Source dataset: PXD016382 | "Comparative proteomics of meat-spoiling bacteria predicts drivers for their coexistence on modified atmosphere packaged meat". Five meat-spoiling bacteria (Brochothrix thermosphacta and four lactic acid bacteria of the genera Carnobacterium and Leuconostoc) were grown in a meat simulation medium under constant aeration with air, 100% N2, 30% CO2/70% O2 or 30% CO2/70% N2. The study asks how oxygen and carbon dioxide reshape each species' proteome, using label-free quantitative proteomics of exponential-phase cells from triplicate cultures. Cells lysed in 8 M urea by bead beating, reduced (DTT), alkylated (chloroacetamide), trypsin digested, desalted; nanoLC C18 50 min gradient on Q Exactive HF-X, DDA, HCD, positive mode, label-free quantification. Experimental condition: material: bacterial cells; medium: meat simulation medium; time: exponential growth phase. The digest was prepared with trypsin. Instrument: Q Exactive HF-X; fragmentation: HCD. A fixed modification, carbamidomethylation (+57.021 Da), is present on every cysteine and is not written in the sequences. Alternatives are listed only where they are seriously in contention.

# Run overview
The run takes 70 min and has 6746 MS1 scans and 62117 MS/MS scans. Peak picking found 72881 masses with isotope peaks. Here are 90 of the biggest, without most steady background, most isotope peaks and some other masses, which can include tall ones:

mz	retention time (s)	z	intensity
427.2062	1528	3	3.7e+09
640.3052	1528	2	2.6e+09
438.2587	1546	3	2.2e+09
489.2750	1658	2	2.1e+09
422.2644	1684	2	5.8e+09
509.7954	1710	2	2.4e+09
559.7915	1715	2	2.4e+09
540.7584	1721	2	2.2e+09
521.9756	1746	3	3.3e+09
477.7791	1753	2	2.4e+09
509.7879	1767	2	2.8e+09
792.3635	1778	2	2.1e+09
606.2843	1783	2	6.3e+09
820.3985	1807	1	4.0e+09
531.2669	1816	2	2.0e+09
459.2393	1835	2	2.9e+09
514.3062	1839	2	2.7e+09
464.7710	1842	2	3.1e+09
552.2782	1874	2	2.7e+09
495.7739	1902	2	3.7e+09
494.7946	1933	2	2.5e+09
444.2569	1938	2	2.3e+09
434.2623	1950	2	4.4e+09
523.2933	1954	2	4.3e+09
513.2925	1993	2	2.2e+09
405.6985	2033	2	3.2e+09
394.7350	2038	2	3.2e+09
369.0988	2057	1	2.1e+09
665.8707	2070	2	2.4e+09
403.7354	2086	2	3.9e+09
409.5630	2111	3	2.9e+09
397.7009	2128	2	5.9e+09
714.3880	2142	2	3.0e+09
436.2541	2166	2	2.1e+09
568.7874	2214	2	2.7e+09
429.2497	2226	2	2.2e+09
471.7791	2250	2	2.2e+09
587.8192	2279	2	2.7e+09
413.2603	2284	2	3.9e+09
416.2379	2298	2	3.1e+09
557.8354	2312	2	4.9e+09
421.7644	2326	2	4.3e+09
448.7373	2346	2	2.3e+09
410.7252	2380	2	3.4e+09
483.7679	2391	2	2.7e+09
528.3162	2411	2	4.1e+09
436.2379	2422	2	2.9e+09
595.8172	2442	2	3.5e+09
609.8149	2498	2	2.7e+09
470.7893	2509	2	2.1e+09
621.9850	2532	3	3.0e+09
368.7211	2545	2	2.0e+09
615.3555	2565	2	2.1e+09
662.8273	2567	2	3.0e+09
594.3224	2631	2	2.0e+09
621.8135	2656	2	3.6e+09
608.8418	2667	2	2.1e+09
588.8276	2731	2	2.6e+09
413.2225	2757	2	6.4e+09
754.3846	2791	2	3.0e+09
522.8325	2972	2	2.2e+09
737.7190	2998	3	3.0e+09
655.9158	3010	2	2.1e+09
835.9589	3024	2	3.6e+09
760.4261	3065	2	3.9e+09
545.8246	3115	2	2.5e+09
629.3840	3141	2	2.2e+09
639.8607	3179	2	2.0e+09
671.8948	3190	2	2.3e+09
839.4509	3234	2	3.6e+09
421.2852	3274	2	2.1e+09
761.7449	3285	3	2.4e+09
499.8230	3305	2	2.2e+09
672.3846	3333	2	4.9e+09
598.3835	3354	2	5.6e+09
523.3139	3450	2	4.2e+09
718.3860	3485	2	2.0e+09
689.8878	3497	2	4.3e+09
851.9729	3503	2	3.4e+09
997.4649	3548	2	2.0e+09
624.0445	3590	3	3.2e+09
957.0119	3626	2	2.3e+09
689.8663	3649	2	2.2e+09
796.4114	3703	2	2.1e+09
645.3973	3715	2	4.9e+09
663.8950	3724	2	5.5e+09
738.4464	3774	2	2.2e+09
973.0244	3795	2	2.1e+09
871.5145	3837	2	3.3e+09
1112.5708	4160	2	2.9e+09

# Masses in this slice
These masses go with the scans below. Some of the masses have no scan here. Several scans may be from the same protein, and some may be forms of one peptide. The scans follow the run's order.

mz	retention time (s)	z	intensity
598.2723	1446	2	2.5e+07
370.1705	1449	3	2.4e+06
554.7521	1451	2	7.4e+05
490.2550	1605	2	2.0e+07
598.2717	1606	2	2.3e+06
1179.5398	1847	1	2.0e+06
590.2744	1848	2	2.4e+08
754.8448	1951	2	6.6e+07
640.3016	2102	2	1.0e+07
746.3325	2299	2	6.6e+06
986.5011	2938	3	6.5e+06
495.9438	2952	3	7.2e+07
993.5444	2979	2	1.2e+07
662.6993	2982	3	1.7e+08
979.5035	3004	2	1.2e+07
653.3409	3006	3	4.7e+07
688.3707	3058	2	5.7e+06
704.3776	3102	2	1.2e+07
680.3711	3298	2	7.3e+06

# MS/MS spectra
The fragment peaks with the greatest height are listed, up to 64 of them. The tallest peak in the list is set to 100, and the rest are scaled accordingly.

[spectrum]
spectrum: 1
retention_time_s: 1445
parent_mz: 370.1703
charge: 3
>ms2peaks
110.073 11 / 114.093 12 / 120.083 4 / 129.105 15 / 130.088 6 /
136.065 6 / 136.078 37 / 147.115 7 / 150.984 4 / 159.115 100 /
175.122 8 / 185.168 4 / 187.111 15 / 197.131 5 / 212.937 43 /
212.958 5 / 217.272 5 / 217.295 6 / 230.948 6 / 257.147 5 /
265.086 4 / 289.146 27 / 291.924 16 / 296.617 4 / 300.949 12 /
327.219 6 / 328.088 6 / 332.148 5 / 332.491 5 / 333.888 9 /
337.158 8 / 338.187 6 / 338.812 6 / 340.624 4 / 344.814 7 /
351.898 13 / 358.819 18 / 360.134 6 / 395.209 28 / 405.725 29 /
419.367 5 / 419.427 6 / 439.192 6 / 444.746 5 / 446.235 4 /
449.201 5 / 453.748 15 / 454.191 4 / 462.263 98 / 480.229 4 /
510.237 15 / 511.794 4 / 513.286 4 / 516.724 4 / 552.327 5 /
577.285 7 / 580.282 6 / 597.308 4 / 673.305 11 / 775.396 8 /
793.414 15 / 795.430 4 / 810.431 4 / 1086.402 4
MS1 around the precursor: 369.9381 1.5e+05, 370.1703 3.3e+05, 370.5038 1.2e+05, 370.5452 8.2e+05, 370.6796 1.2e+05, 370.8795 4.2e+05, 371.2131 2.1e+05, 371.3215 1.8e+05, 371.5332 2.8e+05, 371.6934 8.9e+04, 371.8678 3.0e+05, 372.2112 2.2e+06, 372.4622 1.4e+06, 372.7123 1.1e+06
Possible peptides:
1) NPSHYN(deam)GYR - 0.85
2) other - 0.15
From: Peptide methionine sulfoxide reductase MsrA (msrA, A0AAW8REB5)
Ion assignments:
imm. H	110.073
imm. Y	136.078
y1+	175.122
y5++	337.158
y2+	338.187
y3+	395.209
y7++	449.201
y4+	510.237
y5+	673.305

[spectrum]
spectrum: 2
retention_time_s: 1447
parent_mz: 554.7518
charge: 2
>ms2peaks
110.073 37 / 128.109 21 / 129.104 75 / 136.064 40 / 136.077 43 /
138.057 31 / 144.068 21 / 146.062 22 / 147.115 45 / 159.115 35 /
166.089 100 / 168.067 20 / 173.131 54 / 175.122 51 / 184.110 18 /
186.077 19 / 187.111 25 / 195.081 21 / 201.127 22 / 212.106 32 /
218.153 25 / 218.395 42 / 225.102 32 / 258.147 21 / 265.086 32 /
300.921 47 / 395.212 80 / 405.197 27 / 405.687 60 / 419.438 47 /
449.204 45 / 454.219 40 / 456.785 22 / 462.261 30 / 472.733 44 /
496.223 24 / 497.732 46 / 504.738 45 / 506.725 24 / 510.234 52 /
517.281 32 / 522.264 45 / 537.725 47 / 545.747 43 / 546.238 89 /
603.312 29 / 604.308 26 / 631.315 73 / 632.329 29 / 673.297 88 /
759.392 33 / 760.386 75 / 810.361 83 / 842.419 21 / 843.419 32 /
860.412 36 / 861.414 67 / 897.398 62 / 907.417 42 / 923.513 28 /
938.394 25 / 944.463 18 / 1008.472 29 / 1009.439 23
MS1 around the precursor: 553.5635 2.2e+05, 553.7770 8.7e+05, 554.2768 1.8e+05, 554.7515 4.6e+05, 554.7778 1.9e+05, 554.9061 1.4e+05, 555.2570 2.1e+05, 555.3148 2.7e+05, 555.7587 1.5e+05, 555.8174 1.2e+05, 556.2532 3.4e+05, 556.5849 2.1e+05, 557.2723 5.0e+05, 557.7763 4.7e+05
The same neutral mass as scan 1, at another charge and at about the same time. Recurring here: that scan's y1+, y3+, y4+, y5+ and y7++.
Possible peptides:
1) NPSHYN(deam)GYR - 0.99
From: Peptide methionine sulfoxide reductase MsrA (msrA, A0AAW8REB5)
Ion assignments:
imm. H	110.073
imm. Y	136.077
y1+	175.122
a2+	184.110
b2-NH3+	195.081
b2+	212.106
y3+	395.212
y6++	405.687
y7++	449.204
y8++	497.732
y4+	510.234
parent-H2O++	545.747
parent-NH3++	546.238
y5+	673.297
y6+	810.361
y7+	897.398

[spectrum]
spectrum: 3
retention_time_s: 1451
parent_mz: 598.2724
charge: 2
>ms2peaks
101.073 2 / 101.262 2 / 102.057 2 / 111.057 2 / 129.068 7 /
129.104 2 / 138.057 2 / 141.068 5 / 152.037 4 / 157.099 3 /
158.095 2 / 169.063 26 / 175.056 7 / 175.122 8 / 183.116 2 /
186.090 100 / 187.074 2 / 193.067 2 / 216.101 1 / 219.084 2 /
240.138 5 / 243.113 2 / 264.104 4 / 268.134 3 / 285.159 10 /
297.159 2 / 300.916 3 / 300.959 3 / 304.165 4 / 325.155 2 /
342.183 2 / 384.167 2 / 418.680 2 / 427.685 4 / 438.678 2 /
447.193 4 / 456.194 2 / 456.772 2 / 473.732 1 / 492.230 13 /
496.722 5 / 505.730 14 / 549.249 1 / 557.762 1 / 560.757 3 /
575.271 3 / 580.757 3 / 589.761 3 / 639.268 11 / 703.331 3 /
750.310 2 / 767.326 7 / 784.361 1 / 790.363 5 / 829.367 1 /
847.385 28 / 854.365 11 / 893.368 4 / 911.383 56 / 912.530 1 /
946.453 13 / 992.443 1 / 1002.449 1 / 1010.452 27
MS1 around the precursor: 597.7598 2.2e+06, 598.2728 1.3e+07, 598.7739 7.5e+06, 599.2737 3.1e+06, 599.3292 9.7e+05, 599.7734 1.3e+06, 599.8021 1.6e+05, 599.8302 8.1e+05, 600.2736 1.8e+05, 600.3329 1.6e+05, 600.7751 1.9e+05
Possible peptides:
1) GQVGSQM(ox)GMER - 0.99
From: Uridylate kinase (pyrH, A0A2R7ZZS6)
Ion assignments:
imm. Q	101.073
imm. E	102.057
internal VG-CO	129.104
internal VG	157.099
a2+	158.095
b2-NH3+	169.063
y1+	175.122
b2+	186.090
internal SQ	216.101
b3-NH3+	268.134
b3+	285.159
y2+	304.165
b4-NH3+	325.155
b4+	342.183
y6++	384.167
y7-H2O++	418.680
y7++	427.685
y8-H2O++	447.193
y8++	456.194
y9-CH4SO++	473.732
y4+	492.230
y9-H2O++	496.722
y9++	505.730
y10-H2O++	560.757
y5-CH4SO+	575.271
parent-NH3++	589.761
y5+	639.268
y6-CH4SO+	703.331
y6+	767.326
y7-CH4SO+	790.363
y8-CH4SO+	847.385
y7+	854.365
y8-H2O+	893.368
y8+	911.383
y9-CH4SO+	946.453
y9-H2O+	992.443
y9+	1010.452

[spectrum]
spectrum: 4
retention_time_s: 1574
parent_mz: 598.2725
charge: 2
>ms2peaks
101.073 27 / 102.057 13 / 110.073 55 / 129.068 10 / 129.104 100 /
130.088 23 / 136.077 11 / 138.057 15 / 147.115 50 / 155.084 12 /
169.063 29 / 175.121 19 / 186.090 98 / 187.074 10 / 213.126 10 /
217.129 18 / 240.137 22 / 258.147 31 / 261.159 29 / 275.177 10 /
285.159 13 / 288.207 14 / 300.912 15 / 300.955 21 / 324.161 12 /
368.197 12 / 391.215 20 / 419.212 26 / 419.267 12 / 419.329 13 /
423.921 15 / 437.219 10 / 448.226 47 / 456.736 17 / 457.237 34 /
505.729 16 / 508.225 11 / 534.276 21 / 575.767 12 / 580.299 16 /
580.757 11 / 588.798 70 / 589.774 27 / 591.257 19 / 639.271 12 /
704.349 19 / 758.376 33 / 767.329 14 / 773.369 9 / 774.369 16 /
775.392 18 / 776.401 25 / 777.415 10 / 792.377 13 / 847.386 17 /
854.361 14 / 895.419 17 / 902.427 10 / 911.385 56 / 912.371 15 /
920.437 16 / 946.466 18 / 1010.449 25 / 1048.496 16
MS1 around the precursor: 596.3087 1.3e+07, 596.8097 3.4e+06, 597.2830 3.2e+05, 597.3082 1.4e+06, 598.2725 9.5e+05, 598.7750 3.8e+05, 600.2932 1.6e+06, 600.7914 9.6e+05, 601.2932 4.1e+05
Same precursor as scan 3, but 2 min later. A modification may sit on another residue here, which would move the fragments between the two sites. The peaks in common include scan 3's b3+, y1+, y5+, y6+, y7+, y8+, y9+ and y9++.
Possible peptides:
1) GQVGSQMGM(ox)ER - 0.95
From: Uridylate kinase (pyrH, A0A2R7ZZS6)
Ion assignments:
imm. Q	101.073
imm. E	102.057
b2-NH3+	169.063
y1+	175.121
b2+	186.090
b3+	285.159
y9++	505.729
y4+	508.225
y5+	639.271
y6+	767.329
y8-CH4SO+	847.386
y7+	854.361
y8+	911.385
y9+	1010.449

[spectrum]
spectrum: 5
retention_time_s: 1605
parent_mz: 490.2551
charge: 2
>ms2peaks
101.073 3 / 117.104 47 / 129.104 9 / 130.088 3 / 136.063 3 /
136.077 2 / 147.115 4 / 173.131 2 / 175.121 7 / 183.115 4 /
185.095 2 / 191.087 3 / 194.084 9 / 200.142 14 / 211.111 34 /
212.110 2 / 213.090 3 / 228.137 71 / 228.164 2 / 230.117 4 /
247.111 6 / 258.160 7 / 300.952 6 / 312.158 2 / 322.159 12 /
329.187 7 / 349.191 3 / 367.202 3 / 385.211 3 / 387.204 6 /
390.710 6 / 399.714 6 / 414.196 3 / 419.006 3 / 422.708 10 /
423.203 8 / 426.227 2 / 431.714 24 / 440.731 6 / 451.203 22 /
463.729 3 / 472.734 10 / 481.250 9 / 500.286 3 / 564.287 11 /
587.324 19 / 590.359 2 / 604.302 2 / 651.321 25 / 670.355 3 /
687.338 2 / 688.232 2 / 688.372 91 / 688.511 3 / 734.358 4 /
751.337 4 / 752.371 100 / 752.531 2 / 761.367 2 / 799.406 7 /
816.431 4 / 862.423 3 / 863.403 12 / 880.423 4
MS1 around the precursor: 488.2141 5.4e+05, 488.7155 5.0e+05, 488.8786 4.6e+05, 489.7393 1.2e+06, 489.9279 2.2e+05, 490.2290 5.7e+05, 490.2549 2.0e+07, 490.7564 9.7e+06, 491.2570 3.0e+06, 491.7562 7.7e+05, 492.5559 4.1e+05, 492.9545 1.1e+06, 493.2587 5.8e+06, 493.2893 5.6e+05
Possible peptides:
1) VQTSIEM(ox)R - 0.99
From: Uridylate kinase (pyrH, A0A2R7ZZS6)
Ion assignments:
imm. Q	101.073
y1+	175.121
a2+	200.142
b2-NH3+	211.111
b2+	228.137
internal QT	230.117
y2-CH4SO+	258.160
b3-NH3+	312.158
y2+	322.159
b3+	329.187
y3-CH4SO+	387.204
y7-H2O++	431.714
y3+	451.203
parent-H2O++	481.250
y4-CH4SO+	500.286
y4+	564.287
y5-CH4SO+	587.324
y5+	651.321
y6-CH4SO+	688.372
y6-H2O+	734.358
y6+	752.371
y7-CH4SO+	816.431
y7-H2O+	862.423
y7-NH3+	863.403
y7+	880.423

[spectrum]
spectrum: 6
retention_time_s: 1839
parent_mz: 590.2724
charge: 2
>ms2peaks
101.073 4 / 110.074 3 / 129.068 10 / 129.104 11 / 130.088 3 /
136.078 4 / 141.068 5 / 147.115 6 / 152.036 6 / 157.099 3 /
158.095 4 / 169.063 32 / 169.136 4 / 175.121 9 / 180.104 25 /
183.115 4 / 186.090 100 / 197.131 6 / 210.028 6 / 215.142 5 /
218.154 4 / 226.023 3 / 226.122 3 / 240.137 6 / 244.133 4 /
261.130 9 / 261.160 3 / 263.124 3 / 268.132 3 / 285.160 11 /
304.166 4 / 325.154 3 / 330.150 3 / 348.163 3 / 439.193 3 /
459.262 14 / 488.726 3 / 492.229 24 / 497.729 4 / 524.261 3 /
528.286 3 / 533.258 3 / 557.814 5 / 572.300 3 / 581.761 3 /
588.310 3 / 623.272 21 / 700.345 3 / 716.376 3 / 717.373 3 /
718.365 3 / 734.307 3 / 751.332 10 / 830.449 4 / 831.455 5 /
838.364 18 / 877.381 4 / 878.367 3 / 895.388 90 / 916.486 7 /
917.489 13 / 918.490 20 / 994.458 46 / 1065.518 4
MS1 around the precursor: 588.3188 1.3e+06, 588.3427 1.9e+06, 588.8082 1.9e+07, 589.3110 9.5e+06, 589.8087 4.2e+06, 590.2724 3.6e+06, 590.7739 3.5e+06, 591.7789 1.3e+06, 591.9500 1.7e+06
Against scan 3, this peptide measures about 16.00 Da lighter. The peaks in common include scan 3's b2+, b3+, y1+, y2+ and y4+. Moved by the same mass: scan 3's y5+ to 623.272, y6+ to 751.332, y7+ to 838.364, y8+ to 895.388, y9+ to 994.458.
Possible peptides:
1) GQVGSQMGMER - 0.99
From: Uridylate kinase (pyrH, A0A2R7ZZS6)
Ion assignments:
imm. Q	101.073
internal VG-CO	129.104
internal VG	157.099
a2+	158.095
b2-NH3+	169.063
y1+	175.121
b2+	186.090
internal VGS-H2O	226.122
internal VGS	244.133
b3-NH3+	268.132
b3+	285.160
y2+	304.166
b4-NH3+	325.154
y8-H2O++	439.193
y9-H2O++	488.726
y4+	492.229
y9++	497.729
parent-NH3++	581.761
y5+	623.272
y6-NH3+	734.307
y6+	751.332
y7+	838.364
y8-H2O+	877.381
y8-NH3+	878.367
y8+	895.388
y9+	994.458
Probably mixed in: IM(ox)SLQEPTNK (2+), giving y1+ 147.115, b2+ 261.130, y2+ 261.160, b3+ 348.163, y4+ 459.262, y5+ 588.310, y8+ 916.486

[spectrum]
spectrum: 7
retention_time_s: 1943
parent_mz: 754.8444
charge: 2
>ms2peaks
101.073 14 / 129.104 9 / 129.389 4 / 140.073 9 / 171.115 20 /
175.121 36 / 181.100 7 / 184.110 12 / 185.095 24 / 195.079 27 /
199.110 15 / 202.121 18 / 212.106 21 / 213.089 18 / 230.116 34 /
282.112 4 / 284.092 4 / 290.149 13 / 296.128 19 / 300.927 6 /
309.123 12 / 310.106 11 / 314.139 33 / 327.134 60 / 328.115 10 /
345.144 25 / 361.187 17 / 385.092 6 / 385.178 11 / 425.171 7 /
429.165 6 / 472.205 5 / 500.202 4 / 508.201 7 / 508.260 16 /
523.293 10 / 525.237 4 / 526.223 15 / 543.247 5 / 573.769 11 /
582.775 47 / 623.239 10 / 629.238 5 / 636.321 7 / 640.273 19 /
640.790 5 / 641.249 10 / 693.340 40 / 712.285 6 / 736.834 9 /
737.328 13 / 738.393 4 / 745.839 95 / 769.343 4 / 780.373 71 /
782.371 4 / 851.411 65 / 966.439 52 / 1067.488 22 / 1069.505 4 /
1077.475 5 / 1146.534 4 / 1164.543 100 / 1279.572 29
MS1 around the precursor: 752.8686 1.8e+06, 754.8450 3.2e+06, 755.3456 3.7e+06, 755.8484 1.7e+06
Possible peptides:
1) QTDPTDASGQFADR - 0.99
From: Peptide methionine sulfoxide reductase MsrA (msrA, A0AAW8REB5)
Ion assignments:
a1+	101.073
internal PT-CO	171.115
y1+	175.121
internal PT-H2O	181.100
internal PT	199.110
a2+	202.121
b2-H2O+	212.106
b2-NH3+	213.089
b2+	230.116
y2+	290.149
internal TDP-H2O	296.128
internal TDP	314.139
b3-H2O+	327.134
b3-NH3+	328.115
b3+	345.144
y3+	361.187
internal PTDA	385.178
b4-NH3+	425.171
internal DPTD	429.165
y4+	508.260
b5-H2O+	525.237
b5-NH3+	526.223
b5+	543.247
y11-H2O++	573.769
y11++	582.775
y5+	636.321
b6-NH3+	641.249
y6+	693.340
b7-NH3+	712.285
parent-H2O++	745.839
y7+	780.373
y8+	851.411
y9+	966.439
y10+	1067.488
y11-H2O+	1146.534
y11+	1164.543
y12+	1279.572

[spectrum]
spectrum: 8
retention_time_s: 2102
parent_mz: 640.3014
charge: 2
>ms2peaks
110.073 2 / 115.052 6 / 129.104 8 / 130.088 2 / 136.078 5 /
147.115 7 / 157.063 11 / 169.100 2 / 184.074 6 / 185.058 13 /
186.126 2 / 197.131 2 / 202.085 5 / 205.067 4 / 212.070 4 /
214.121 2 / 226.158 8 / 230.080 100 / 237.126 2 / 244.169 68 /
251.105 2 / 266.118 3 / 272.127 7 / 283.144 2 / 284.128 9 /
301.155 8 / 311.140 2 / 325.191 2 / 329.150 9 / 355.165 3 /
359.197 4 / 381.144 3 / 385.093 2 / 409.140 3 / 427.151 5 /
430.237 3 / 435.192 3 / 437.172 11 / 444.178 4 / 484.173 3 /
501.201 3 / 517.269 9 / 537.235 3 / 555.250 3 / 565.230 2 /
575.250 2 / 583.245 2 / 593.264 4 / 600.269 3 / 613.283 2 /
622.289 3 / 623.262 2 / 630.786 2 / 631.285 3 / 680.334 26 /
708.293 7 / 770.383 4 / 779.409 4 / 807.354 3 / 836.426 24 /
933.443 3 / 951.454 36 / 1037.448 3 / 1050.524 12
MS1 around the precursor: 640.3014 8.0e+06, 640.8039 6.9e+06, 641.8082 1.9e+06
Possible peptides:
1) NN(deam)VDGVYSADPK - 0.95
2) N(deam)NVDGVYSADPK - 0.05
These differ only in where the modification sits.
From: Uridylate kinase (pyrH, A0A2R7ZZS6)
Ion assignments for the leading candidate:
y1-H2O+	129.104
y1-NH3+	130.088
imm. Y	136.078
y1+	147.115
a2+	202.085
b2-H2O+	212.070
y2-H2O+	226.158
b2+	230.080
y2+	244.169
internal YS	251.105
internal VDG	272.127
internal ADP	284.128
a3+	301.155
b3-H2O+	311.140
b3+	329.150
y3+	359.197
b4-NH3+	427.151
y4+	430.237
internal DGVY	435.192
internal YSAD	437.172
b4+	444.178
b5-NH3+	484.173
b5+	501.201
y5+	517.269
b6-NH3+	583.245
b6+	600.269
y6+	680.334
y7+	779.409
y8+	836.426
y9-H2O+	933.443
y9+	951.454
y10+	1050.524

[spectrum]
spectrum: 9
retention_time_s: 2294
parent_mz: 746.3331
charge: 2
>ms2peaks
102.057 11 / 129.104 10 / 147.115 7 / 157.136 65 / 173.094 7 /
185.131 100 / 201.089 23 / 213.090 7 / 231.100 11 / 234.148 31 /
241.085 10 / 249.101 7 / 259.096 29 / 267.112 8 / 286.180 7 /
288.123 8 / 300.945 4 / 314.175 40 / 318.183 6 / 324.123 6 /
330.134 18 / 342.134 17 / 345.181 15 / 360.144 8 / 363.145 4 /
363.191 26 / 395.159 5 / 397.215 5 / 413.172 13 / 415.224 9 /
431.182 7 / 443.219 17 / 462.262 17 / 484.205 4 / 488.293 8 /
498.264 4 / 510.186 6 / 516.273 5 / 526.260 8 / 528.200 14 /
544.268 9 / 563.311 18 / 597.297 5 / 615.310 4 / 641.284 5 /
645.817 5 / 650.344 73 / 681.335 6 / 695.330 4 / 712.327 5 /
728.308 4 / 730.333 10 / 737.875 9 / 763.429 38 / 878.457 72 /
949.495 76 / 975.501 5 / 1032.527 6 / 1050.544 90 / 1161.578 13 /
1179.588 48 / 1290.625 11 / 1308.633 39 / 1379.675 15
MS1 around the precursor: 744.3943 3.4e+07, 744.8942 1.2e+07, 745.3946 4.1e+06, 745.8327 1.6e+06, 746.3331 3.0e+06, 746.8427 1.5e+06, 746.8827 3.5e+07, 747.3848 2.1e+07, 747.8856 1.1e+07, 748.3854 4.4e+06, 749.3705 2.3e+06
Possible peptides:
1) (pyro)-QTDPTDASGQFADR - 0.60
2) other - 0.40
From: Peptide methionine sulfoxide reductase MsrA (msrA, A0AAW8REB5), if the peptide is right
Ion assignments:
b2+	213.090

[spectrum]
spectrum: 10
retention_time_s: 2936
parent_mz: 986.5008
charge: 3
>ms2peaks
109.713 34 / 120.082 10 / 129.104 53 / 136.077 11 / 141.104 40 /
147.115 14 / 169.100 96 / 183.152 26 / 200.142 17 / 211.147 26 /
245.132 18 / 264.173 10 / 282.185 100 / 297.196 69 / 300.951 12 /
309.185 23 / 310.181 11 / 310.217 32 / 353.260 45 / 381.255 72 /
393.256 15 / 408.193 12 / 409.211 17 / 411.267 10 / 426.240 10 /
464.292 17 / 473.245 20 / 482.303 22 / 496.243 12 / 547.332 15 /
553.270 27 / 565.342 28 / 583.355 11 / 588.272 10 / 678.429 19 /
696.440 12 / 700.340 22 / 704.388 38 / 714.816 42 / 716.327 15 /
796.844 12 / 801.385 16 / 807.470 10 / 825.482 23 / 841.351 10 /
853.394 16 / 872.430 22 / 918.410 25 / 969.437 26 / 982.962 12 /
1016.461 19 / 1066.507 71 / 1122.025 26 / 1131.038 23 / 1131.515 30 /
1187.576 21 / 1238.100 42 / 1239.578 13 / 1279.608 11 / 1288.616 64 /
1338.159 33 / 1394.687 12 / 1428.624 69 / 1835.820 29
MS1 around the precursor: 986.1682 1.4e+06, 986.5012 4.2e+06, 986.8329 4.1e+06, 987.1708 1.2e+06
Possible peptides:
1) APIVTTIEPAKPFYPAEDYHQDYYK selected as M+1 - 0.99
From: a variant or close relative of Peptide methionine sulfoxide reductase MsrA (msrA, A0AAW8REB5)
Ion assignments:
imm. F	120.082
y1-H2O+	129.104
imm. Y	136.077
a2+	141.104
y1+	147.115
b2+	169.100
internal PI-CO	183.152
internal AK	200.142
internal PI	211.147
internal PF	245.132
b3-H2O+	264.173
b3+	282.185
internal PAK	297.196
y2+	310.181
internal PIV	310.217
a4+	353.260
b4+	381.255
internal PIVT	411.267
internal EPAK	426.240
b5-H2O+	464.292
y3+	473.245
b5+	482.303
b6-H2O+	565.342
b6+	583.355
y4+	588.272
b7-H2O+	678.429
b7+	696.440
internal PAKPFY	704.388
y11++	714.816
y5+	716.327
b8-H2O+	807.470
b8+	825.482
y6+	853.394
y14++	918.410
y7+	1016.461
y17++	1066.507
y18-H2O++	1122.025
y18++	1131.038
y19++	1187.576
y20++	1238.100
y21-H2O++	1279.608
y21++	1288.616
y22++	1338.159
y23++	1394.687
y11+	1428.624
y14+	1835.820

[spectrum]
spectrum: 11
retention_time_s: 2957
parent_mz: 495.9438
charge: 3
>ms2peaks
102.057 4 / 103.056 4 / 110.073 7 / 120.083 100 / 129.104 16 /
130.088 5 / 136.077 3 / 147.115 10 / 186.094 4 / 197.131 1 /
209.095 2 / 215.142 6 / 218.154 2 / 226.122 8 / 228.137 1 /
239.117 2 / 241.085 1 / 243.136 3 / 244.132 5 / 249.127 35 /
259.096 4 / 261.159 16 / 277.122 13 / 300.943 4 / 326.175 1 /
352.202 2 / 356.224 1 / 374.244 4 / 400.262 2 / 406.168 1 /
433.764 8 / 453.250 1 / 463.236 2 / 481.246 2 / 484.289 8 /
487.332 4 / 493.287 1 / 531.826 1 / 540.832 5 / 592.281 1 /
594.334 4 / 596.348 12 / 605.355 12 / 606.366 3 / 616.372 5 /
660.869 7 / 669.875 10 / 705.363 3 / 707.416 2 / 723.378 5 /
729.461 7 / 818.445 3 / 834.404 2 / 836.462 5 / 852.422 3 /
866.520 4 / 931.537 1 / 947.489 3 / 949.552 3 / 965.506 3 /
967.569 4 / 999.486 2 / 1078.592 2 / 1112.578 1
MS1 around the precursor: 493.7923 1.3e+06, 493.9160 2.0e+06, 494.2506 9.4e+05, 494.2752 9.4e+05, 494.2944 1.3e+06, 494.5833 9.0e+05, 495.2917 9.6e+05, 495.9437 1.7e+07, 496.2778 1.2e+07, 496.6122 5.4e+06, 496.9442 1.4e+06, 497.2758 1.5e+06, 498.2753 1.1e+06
Possible peptides:
1) FEELTHLEIINK - 0.99
From: Uridylate kinase (pyrH, A0A2R7ZZS6)
Ion assignments:
imm. E	102.057
imm. H	110.073
imm. F	120.083
y1-H2O+	129.104
y1-NH3+	130.088
y1+	147.115
internal LT-H2O	197.131
internal LT	215.142
internal IN	228.137
internal TH	239.117
internal EE-H2O	241.085
internal EL	243.136
y2-NH3+	244.132
a2+	249.127
internal EE	259.096
y2+	261.159
b2+	277.122
internal LTH	352.202
y6-H2O++	356.224
y3+	374.244
b3+	406.168
y7++	433.764
internal ELTH	481.246
y8++	484.289
y4+	487.332
internal HLEI	493.287
y9-H2O++	531.826
y9++	540.832
y10-H2O++	596.348
y10++	605.355
y5+	616.372
y11-H2O++	660.869
y11++	669.875
y6+	729.461
y7+	866.520
y8-H2O+	949.552
y8+	967.569
b8+	999.486
b9+	1112.578

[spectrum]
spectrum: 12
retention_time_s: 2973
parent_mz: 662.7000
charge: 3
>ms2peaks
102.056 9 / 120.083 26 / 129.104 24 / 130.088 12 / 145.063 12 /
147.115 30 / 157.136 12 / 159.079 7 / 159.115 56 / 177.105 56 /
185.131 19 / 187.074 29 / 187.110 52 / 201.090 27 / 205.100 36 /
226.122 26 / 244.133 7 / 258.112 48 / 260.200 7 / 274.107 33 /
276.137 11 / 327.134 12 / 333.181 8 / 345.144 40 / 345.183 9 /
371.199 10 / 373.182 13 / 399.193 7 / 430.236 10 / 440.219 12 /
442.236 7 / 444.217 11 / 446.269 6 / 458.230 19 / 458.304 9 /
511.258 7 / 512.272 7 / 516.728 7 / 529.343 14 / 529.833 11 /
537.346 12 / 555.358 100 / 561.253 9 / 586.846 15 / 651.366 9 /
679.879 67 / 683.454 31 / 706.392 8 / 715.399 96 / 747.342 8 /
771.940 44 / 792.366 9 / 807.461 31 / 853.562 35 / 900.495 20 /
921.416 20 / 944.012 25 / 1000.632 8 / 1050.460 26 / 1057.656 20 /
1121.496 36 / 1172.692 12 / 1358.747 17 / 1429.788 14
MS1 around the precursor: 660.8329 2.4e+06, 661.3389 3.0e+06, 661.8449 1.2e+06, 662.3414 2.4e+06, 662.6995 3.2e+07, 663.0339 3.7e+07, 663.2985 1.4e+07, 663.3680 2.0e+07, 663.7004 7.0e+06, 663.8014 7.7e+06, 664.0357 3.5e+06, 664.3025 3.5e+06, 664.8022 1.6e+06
Possible peptides:
1) VSGEALAGEDGFGIKPPTIK - 0.99
From: Uridylate kinase (pyrH, A0A2R7ZZS6)
Ion assignments:
imm. E	102.056
imm. F	120.083
y1-H2O+	129.104
y1-NH3+	130.088
internal SG	145.063
y1+	147.115
internal AL-CO	157.136
internal GE-CO	159.079
a2+	159.115
internal GF-CO	177.105
internal AL	185.131
internal GE	187.074
b2+	187.110
internal EA	201.090
internal GF	205.100
b3-H2O+	226.122
b3+	244.133
internal GEA	258.112
y2+	260.200
internal SGE	274.107
internal SGEA	345.144
internal GEAL	371.199
b5+	444.217
y4+	458.304
y5-H2O+	537.346
y5+	555.358
y11++	586.846
y12++	651.366
y13++	679.879
y6+	683.454
y14-H2O++	706.392
y14++	715.399
y15++	771.940
y16++	807.461
y8+	853.562
y18++	900.495
y19++	944.012
y9+	1000.632
y10+	1057.656
y11+	1172.692
y13+	1358.747
y14+	1429.788

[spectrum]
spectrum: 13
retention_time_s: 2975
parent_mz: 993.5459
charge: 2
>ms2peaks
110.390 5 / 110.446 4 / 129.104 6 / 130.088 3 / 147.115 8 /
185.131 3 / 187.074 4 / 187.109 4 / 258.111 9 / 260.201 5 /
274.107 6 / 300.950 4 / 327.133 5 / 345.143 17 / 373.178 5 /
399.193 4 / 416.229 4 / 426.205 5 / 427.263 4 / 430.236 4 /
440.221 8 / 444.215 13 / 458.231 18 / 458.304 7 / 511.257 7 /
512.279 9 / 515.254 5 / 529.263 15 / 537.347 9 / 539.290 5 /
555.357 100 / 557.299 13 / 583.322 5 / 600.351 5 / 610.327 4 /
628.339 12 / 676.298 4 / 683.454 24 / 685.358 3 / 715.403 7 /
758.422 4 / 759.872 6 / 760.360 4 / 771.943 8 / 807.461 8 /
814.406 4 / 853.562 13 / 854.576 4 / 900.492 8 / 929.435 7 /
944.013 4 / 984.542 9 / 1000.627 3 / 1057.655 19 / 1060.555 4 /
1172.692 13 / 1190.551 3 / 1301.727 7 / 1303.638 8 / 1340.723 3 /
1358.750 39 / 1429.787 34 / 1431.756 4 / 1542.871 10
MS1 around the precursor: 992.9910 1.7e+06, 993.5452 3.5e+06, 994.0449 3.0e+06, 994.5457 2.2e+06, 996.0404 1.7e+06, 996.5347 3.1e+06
The same neutral mass as scan 12, in a different charge state and at about the same time. Shared peaks include scan 12's y11+, y13+, y14+, y14++, y15++, y16++, y18++ and y19++.
Possible peptides:
1) VSGEALAGEDGFGIKPPTIK - 0.99
From: Uridylate kinase (pyrH, A0A2R7ZZS6)
Ion assignments:
y1-H2O+	129.104
y1-NH3+	130.088
y1+	147.115
internal AL	185.131
internal GE	187.074
b2+	187.109
internal GEA	258.111
y2+	260.201
internal SGE	274.107
internal SGEA	345.143
b4+	373.178
b5-H2O+	426.205
b5+	444.215
y4+	458.304
y5-H2O+	537.347
b6-H2O+	539.290
y5+	555.357
b6+	557.299
b7-H2O+	610.327
b7+	628.339
y6+	683.454
b8+	685.358
y14++	715.403
y15++	771.943
y16++	807.461
b9+	814.406
y8+	853.562
y18++	900.492
b10+	929.435
y19++	944.013
parent-H2O++	984.542
y9+	1000.627
y10+	1057.655
y11+	1172.692
b13+	1190.551
y12+	1301.727
b14+	1303.638
y13+	1358.750
y14+	1429.787
y15+	1542.871

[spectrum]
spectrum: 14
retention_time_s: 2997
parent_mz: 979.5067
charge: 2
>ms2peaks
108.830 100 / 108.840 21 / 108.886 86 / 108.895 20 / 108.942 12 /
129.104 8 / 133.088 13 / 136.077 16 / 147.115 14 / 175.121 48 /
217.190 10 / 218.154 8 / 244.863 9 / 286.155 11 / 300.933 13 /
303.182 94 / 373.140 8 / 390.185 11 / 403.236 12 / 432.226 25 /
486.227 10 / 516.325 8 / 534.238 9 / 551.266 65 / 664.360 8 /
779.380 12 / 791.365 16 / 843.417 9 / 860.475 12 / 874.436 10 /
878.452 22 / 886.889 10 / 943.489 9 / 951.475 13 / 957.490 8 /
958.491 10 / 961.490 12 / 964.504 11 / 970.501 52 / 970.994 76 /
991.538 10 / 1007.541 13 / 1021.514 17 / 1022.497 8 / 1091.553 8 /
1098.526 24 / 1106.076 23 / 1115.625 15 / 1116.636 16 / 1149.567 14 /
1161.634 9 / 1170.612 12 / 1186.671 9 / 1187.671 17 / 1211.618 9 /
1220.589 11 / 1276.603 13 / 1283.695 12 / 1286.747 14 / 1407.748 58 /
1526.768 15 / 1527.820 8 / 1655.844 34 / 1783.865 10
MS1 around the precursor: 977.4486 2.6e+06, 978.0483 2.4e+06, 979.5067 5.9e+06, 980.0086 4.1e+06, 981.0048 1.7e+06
Possible peptides:
1) GSSYRPVIFYLNEEQR - 0.99
From: Peptide methionine sulfoxide reductase MsrA (msrA, A0AAW8REB5)
Ion assignments:
imm. Y	136.077
y1+	175.121
y2-NH3+	286.155
y2+	303.182
internal NEE	373.140
y3+	432.226
internal LNEE	486.227
b5-NH3+	534.238
b5+	551.266
b8+	860.475
y7+	951.475
parent-H2O++	970.501
parent-NH3++	970.994
b9+	1007.541
y8+	1098.526
b10+	1170.612
y9+	1211.618
b11+	1283.695
y11+	1407.748
b13+	1526.768
b14+	1655.844

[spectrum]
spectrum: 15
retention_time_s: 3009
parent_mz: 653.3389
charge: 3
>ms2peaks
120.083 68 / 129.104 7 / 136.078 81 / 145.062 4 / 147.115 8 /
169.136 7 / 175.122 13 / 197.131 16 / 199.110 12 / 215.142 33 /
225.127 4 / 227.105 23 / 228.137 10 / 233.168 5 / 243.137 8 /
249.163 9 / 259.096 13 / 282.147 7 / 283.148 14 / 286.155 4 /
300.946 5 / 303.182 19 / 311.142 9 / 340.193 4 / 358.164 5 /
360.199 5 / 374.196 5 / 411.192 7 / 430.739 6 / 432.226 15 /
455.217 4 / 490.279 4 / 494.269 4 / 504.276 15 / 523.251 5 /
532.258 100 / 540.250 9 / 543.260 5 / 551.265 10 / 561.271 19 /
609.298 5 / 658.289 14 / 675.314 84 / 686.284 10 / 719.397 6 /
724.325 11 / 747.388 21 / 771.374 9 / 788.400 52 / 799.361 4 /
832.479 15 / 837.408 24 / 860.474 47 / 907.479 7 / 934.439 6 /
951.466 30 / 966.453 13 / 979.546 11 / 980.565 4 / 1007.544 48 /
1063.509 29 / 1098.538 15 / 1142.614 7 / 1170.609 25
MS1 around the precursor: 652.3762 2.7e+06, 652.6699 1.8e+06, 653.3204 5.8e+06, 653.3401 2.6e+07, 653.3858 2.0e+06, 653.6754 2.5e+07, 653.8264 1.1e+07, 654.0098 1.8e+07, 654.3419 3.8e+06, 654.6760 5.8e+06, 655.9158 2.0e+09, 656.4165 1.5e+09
The same neutral mass as scan 14, at another charge and at about the same time. The peaks in common include that scan's b8+, b9+, b10+, y1+, y2+, y3+, y7+ and y8+.
Possible peptides:
1) GSSYRPVIFYLNEEQR - 0.99
From: Peptide methionine sulfoxide reductase MsrA (msrA, A0AAW8REB5)
Ion assignments:
imm. F	120.083
imm. Y	136.078
b2+	145.062
internal PV-CO	169.136
y1+	175.122
internal PV	197.131
internal LN	228.137
internal EE	259.096
internal FY-CO	283.148
y2-NH3+	286.155
y2+	303.182
internal FY	311.142
b7++	374.196
b8++	430.739
y3+	432.226
b9++	504.276
y4-H2O+	543.260
b5+	551.265
y4+	561.271
y5-NH3+	658.289
y5+	675.314
a7+	719.397
b7+	747.388
y6-NH3+	771.374
y6+	788.400
a8+	832.479
b8+	860.474
y14++	907.479
y7-NH3+	934.439
y7+	951.466
a9+	979.546
b9+	1007.544
y8+	1098.538
a10+	1142.614
b10+	1170.609
Probably mixed in: ELPEIDDEFAK (2+), giving y1+ 147.115, b2+ 243.137, b3+ 340.193, y4+ 494.269, y5+ 609.298, y6+ 724.325, y7+ 837.408, y8+ 966.453, y9+ 1063.509

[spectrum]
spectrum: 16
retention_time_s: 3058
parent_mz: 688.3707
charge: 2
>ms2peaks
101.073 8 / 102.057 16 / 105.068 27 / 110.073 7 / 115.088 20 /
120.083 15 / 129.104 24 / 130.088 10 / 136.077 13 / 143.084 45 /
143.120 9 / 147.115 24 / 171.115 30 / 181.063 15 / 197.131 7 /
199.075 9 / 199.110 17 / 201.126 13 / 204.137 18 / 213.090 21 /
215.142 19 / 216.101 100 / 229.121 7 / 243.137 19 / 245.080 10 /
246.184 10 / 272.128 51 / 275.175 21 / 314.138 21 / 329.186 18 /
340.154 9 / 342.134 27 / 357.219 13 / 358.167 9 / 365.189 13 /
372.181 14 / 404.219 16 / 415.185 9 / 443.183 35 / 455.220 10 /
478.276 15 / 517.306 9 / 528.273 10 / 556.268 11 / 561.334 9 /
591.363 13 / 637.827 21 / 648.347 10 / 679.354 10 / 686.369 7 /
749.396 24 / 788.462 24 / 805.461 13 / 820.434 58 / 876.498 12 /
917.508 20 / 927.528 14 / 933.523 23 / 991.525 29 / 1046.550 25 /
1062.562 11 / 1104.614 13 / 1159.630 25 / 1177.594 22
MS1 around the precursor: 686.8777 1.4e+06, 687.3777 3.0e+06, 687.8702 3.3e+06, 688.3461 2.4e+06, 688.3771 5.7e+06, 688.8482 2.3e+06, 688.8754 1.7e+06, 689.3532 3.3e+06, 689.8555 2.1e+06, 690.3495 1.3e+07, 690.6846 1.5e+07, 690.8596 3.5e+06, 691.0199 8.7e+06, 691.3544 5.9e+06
Possible peptides:
1) AAEIDADVILM(ox)AK - 0.99
From: Uridylate kinase (pyrH, A0A2R7ZZS6)
Ion assignments:
imm. E	102.057
a2+	115.088
y1-H2O+	129.104
y1-NH3+	130.088
b2+	143.084
y1+	147.115
y2-NH3+	201.126
b3+	272.128
internal EID-H2O	340.154
internal EID	358.167
y3+	365.189
internal IDAD	415.185
y4+	478.276
y5+	591.363
y7+	805.461
y8+	876.498
y9-CH4SO+	927.528
y9+	991.525
y10+	1104.614
Probably mixed in: TPDEIATMIEAGK (2+), giving b2+ 199.110, y2+ 204.137, y3+ 275.175, b3+ 314.138, y4+ 404.219, b4+ 443.183, y5+ 517.306, b5+ 556.268, y6+ 648.347, y7+ 749.396, y8+ 820.434, y9+ 933.523, y10+ 1062.562, y11+ 1177.594

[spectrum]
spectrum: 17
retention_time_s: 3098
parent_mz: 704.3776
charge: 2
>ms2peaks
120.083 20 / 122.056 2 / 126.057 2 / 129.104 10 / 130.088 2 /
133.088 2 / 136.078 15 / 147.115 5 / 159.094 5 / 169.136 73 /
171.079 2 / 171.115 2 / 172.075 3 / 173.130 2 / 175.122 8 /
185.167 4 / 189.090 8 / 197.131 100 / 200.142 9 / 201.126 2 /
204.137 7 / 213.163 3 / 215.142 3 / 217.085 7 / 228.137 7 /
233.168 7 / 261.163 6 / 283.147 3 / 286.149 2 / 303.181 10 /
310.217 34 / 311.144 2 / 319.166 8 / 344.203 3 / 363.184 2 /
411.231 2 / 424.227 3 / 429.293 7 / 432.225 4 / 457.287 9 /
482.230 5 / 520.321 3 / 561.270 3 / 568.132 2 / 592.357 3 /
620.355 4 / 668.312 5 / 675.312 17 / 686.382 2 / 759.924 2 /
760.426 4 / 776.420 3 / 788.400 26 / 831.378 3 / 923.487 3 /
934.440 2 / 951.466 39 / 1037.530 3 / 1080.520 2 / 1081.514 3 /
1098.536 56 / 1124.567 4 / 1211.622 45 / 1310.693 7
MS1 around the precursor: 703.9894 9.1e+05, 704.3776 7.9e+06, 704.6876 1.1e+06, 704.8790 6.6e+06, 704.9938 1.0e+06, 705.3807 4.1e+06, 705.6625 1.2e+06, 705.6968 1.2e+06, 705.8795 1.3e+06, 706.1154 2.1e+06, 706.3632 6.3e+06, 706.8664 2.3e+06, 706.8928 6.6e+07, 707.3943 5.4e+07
Compared with scan 15, the neutral mass is about 550.25 Da lighter. Shared peaks include that scan's y1+, y2+, y3+, y4+, y5+, y6+, y7+ and y8+. Shifted by that mass: scan 15's b7+ to 197.131 (b2+ here), b8+ to 310.217 (b3+ here), b9+ to 457.287 (b4+ here), b10+ to 620.355 (b5+ here).
Possible peptides:
1) PVIFYLNEEQR - 0.99
From: Peptide methionine sulfoxide reductase MsrA (msrA, A0AAW8REB5)
Ion assignments:
imm. F	120.083
imm. Y	136.078
a2+	169.136
y1+	175.122
internal VI-CO	185.167
b2+	197.131
internal LN-CO	200.142
internal VI	213.163
internal LN	228.137
internal IF-CO	233.168
internal IF	261.163
internal FY-CO	283.147
y2+	303.181
b3+	310.217
internal FY	311.144
internal IFY	424.227
a4+	429.293
y3+	432.225
b4+	457.287
y4+	561.270
a5+	592.357
b5+	620.355
y5+	675.312
y6+	788.400
y7-NH3+	934.440
y7+	951.466
y8-H2O+	1080.520
y8-NH3+	1081.514
y8+	1098.536
y9+	1211.622
y10+	1310.693

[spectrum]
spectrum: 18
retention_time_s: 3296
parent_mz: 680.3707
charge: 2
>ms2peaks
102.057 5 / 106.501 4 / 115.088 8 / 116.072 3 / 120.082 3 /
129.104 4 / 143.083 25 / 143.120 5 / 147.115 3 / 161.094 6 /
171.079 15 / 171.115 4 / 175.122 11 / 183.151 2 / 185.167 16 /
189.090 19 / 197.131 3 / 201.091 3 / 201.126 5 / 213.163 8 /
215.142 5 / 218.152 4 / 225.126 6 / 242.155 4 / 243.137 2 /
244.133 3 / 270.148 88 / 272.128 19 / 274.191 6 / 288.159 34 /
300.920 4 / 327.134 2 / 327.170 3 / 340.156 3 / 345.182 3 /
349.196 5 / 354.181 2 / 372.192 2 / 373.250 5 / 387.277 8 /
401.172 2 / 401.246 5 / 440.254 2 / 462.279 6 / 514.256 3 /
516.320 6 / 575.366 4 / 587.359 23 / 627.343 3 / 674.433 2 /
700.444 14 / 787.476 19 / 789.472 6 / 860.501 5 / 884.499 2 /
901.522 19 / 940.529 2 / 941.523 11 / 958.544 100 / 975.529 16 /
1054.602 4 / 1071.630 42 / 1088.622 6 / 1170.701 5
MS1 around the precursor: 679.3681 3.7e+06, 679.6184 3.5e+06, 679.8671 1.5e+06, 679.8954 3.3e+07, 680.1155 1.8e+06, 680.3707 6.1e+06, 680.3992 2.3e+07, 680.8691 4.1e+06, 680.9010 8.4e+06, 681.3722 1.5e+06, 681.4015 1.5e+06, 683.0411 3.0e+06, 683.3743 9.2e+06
Compared with scan 16, the neutral mass is about 16.00 Da lighter. Shared peaks include that scan's b2+, b3+ and y1+. Moved by the same mass: scan 16's y3+ to 349.196, y4+ to 462.279, y5+ to 575.366, y7+ to 789.472, y8+ to 860.501.
Possible peptides:
1) AAEIDADVILMAK - 0.99
From: Uridylate kinase (pyrH, A0A2R7ZZS6)
Ion assignments:
imm. E	102.057
a2+	115.088
y1-H2O+	129.104
b2+	143.083
y1+	147.115
y2-NH3+	201.126
y2+	218.152
a3+	244.133
b3+	272.128
y3+	349.196
y4+	462.279
y5+	575.366
y6+	674.433
y7+	789.472
y8+	860.501
y9+	975.529
y10+	1088.622

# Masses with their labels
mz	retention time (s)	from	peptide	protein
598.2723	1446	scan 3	GQVGSQM(ox)GMER	pyrH
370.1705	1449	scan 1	NPSHYN(deam)GYR	msrA
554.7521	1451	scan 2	NPSHYN(deam)GYR	msrA
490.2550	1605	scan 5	VQTSIEM(ox)R	pyrH
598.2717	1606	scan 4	GQVGSQMGM(ox)ER	pyrH
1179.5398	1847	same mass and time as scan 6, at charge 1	GQVGSQMGMER	pyrH
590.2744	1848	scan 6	GQVGSQMGMER	pyrH
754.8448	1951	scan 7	QTDPTDASGQFADR	msrA
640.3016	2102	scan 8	NN(deam)VDGVYSADPK (site uncertain)	pyrH
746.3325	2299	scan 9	(pyro)-QTDPTDASGQFADR (uncertain)	msrA, if the peptide is right
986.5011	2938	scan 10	APIVTTIEPAKPFYPAEDYHQDYYK selected as M+1	a variant or close relative of msrA
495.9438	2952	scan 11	FEELTHLEIINK	pyrH
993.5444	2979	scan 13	VSGEALAGEDGFGIKPPTIK	pyrH
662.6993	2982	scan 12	VSGEALAGEDGFGIKPPTIK	pyrH
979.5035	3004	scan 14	GSSYRPVIFYLNEEQR	msrA
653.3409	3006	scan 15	GSSYRPVIFYLNEEQR	msrA
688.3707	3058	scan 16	AAEIDADVILM(ox)AK	pyrH
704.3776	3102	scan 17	PVIFYLNEEQR	msrA
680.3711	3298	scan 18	AAEIDADVILMAK	pyrH

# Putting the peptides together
- Scans 1, 2, 7, 10, 14, 15 and 17: 5 peptides of Peptide methionine sulfoxide reductase MsrA (msrA, A0AAW8REB5) or of its close relatives. Scan 9 may belong here too.
- Scans 3, 4, 5, 6, 8, 11, 12, 13, 16 and 18: 6 peptides of Uridylate kinase (pyrH, A0A2R7ZZS6). These scans cover residues 13-32, 60-70, 101-108, 150-174 and 182-193 of its 240 residues.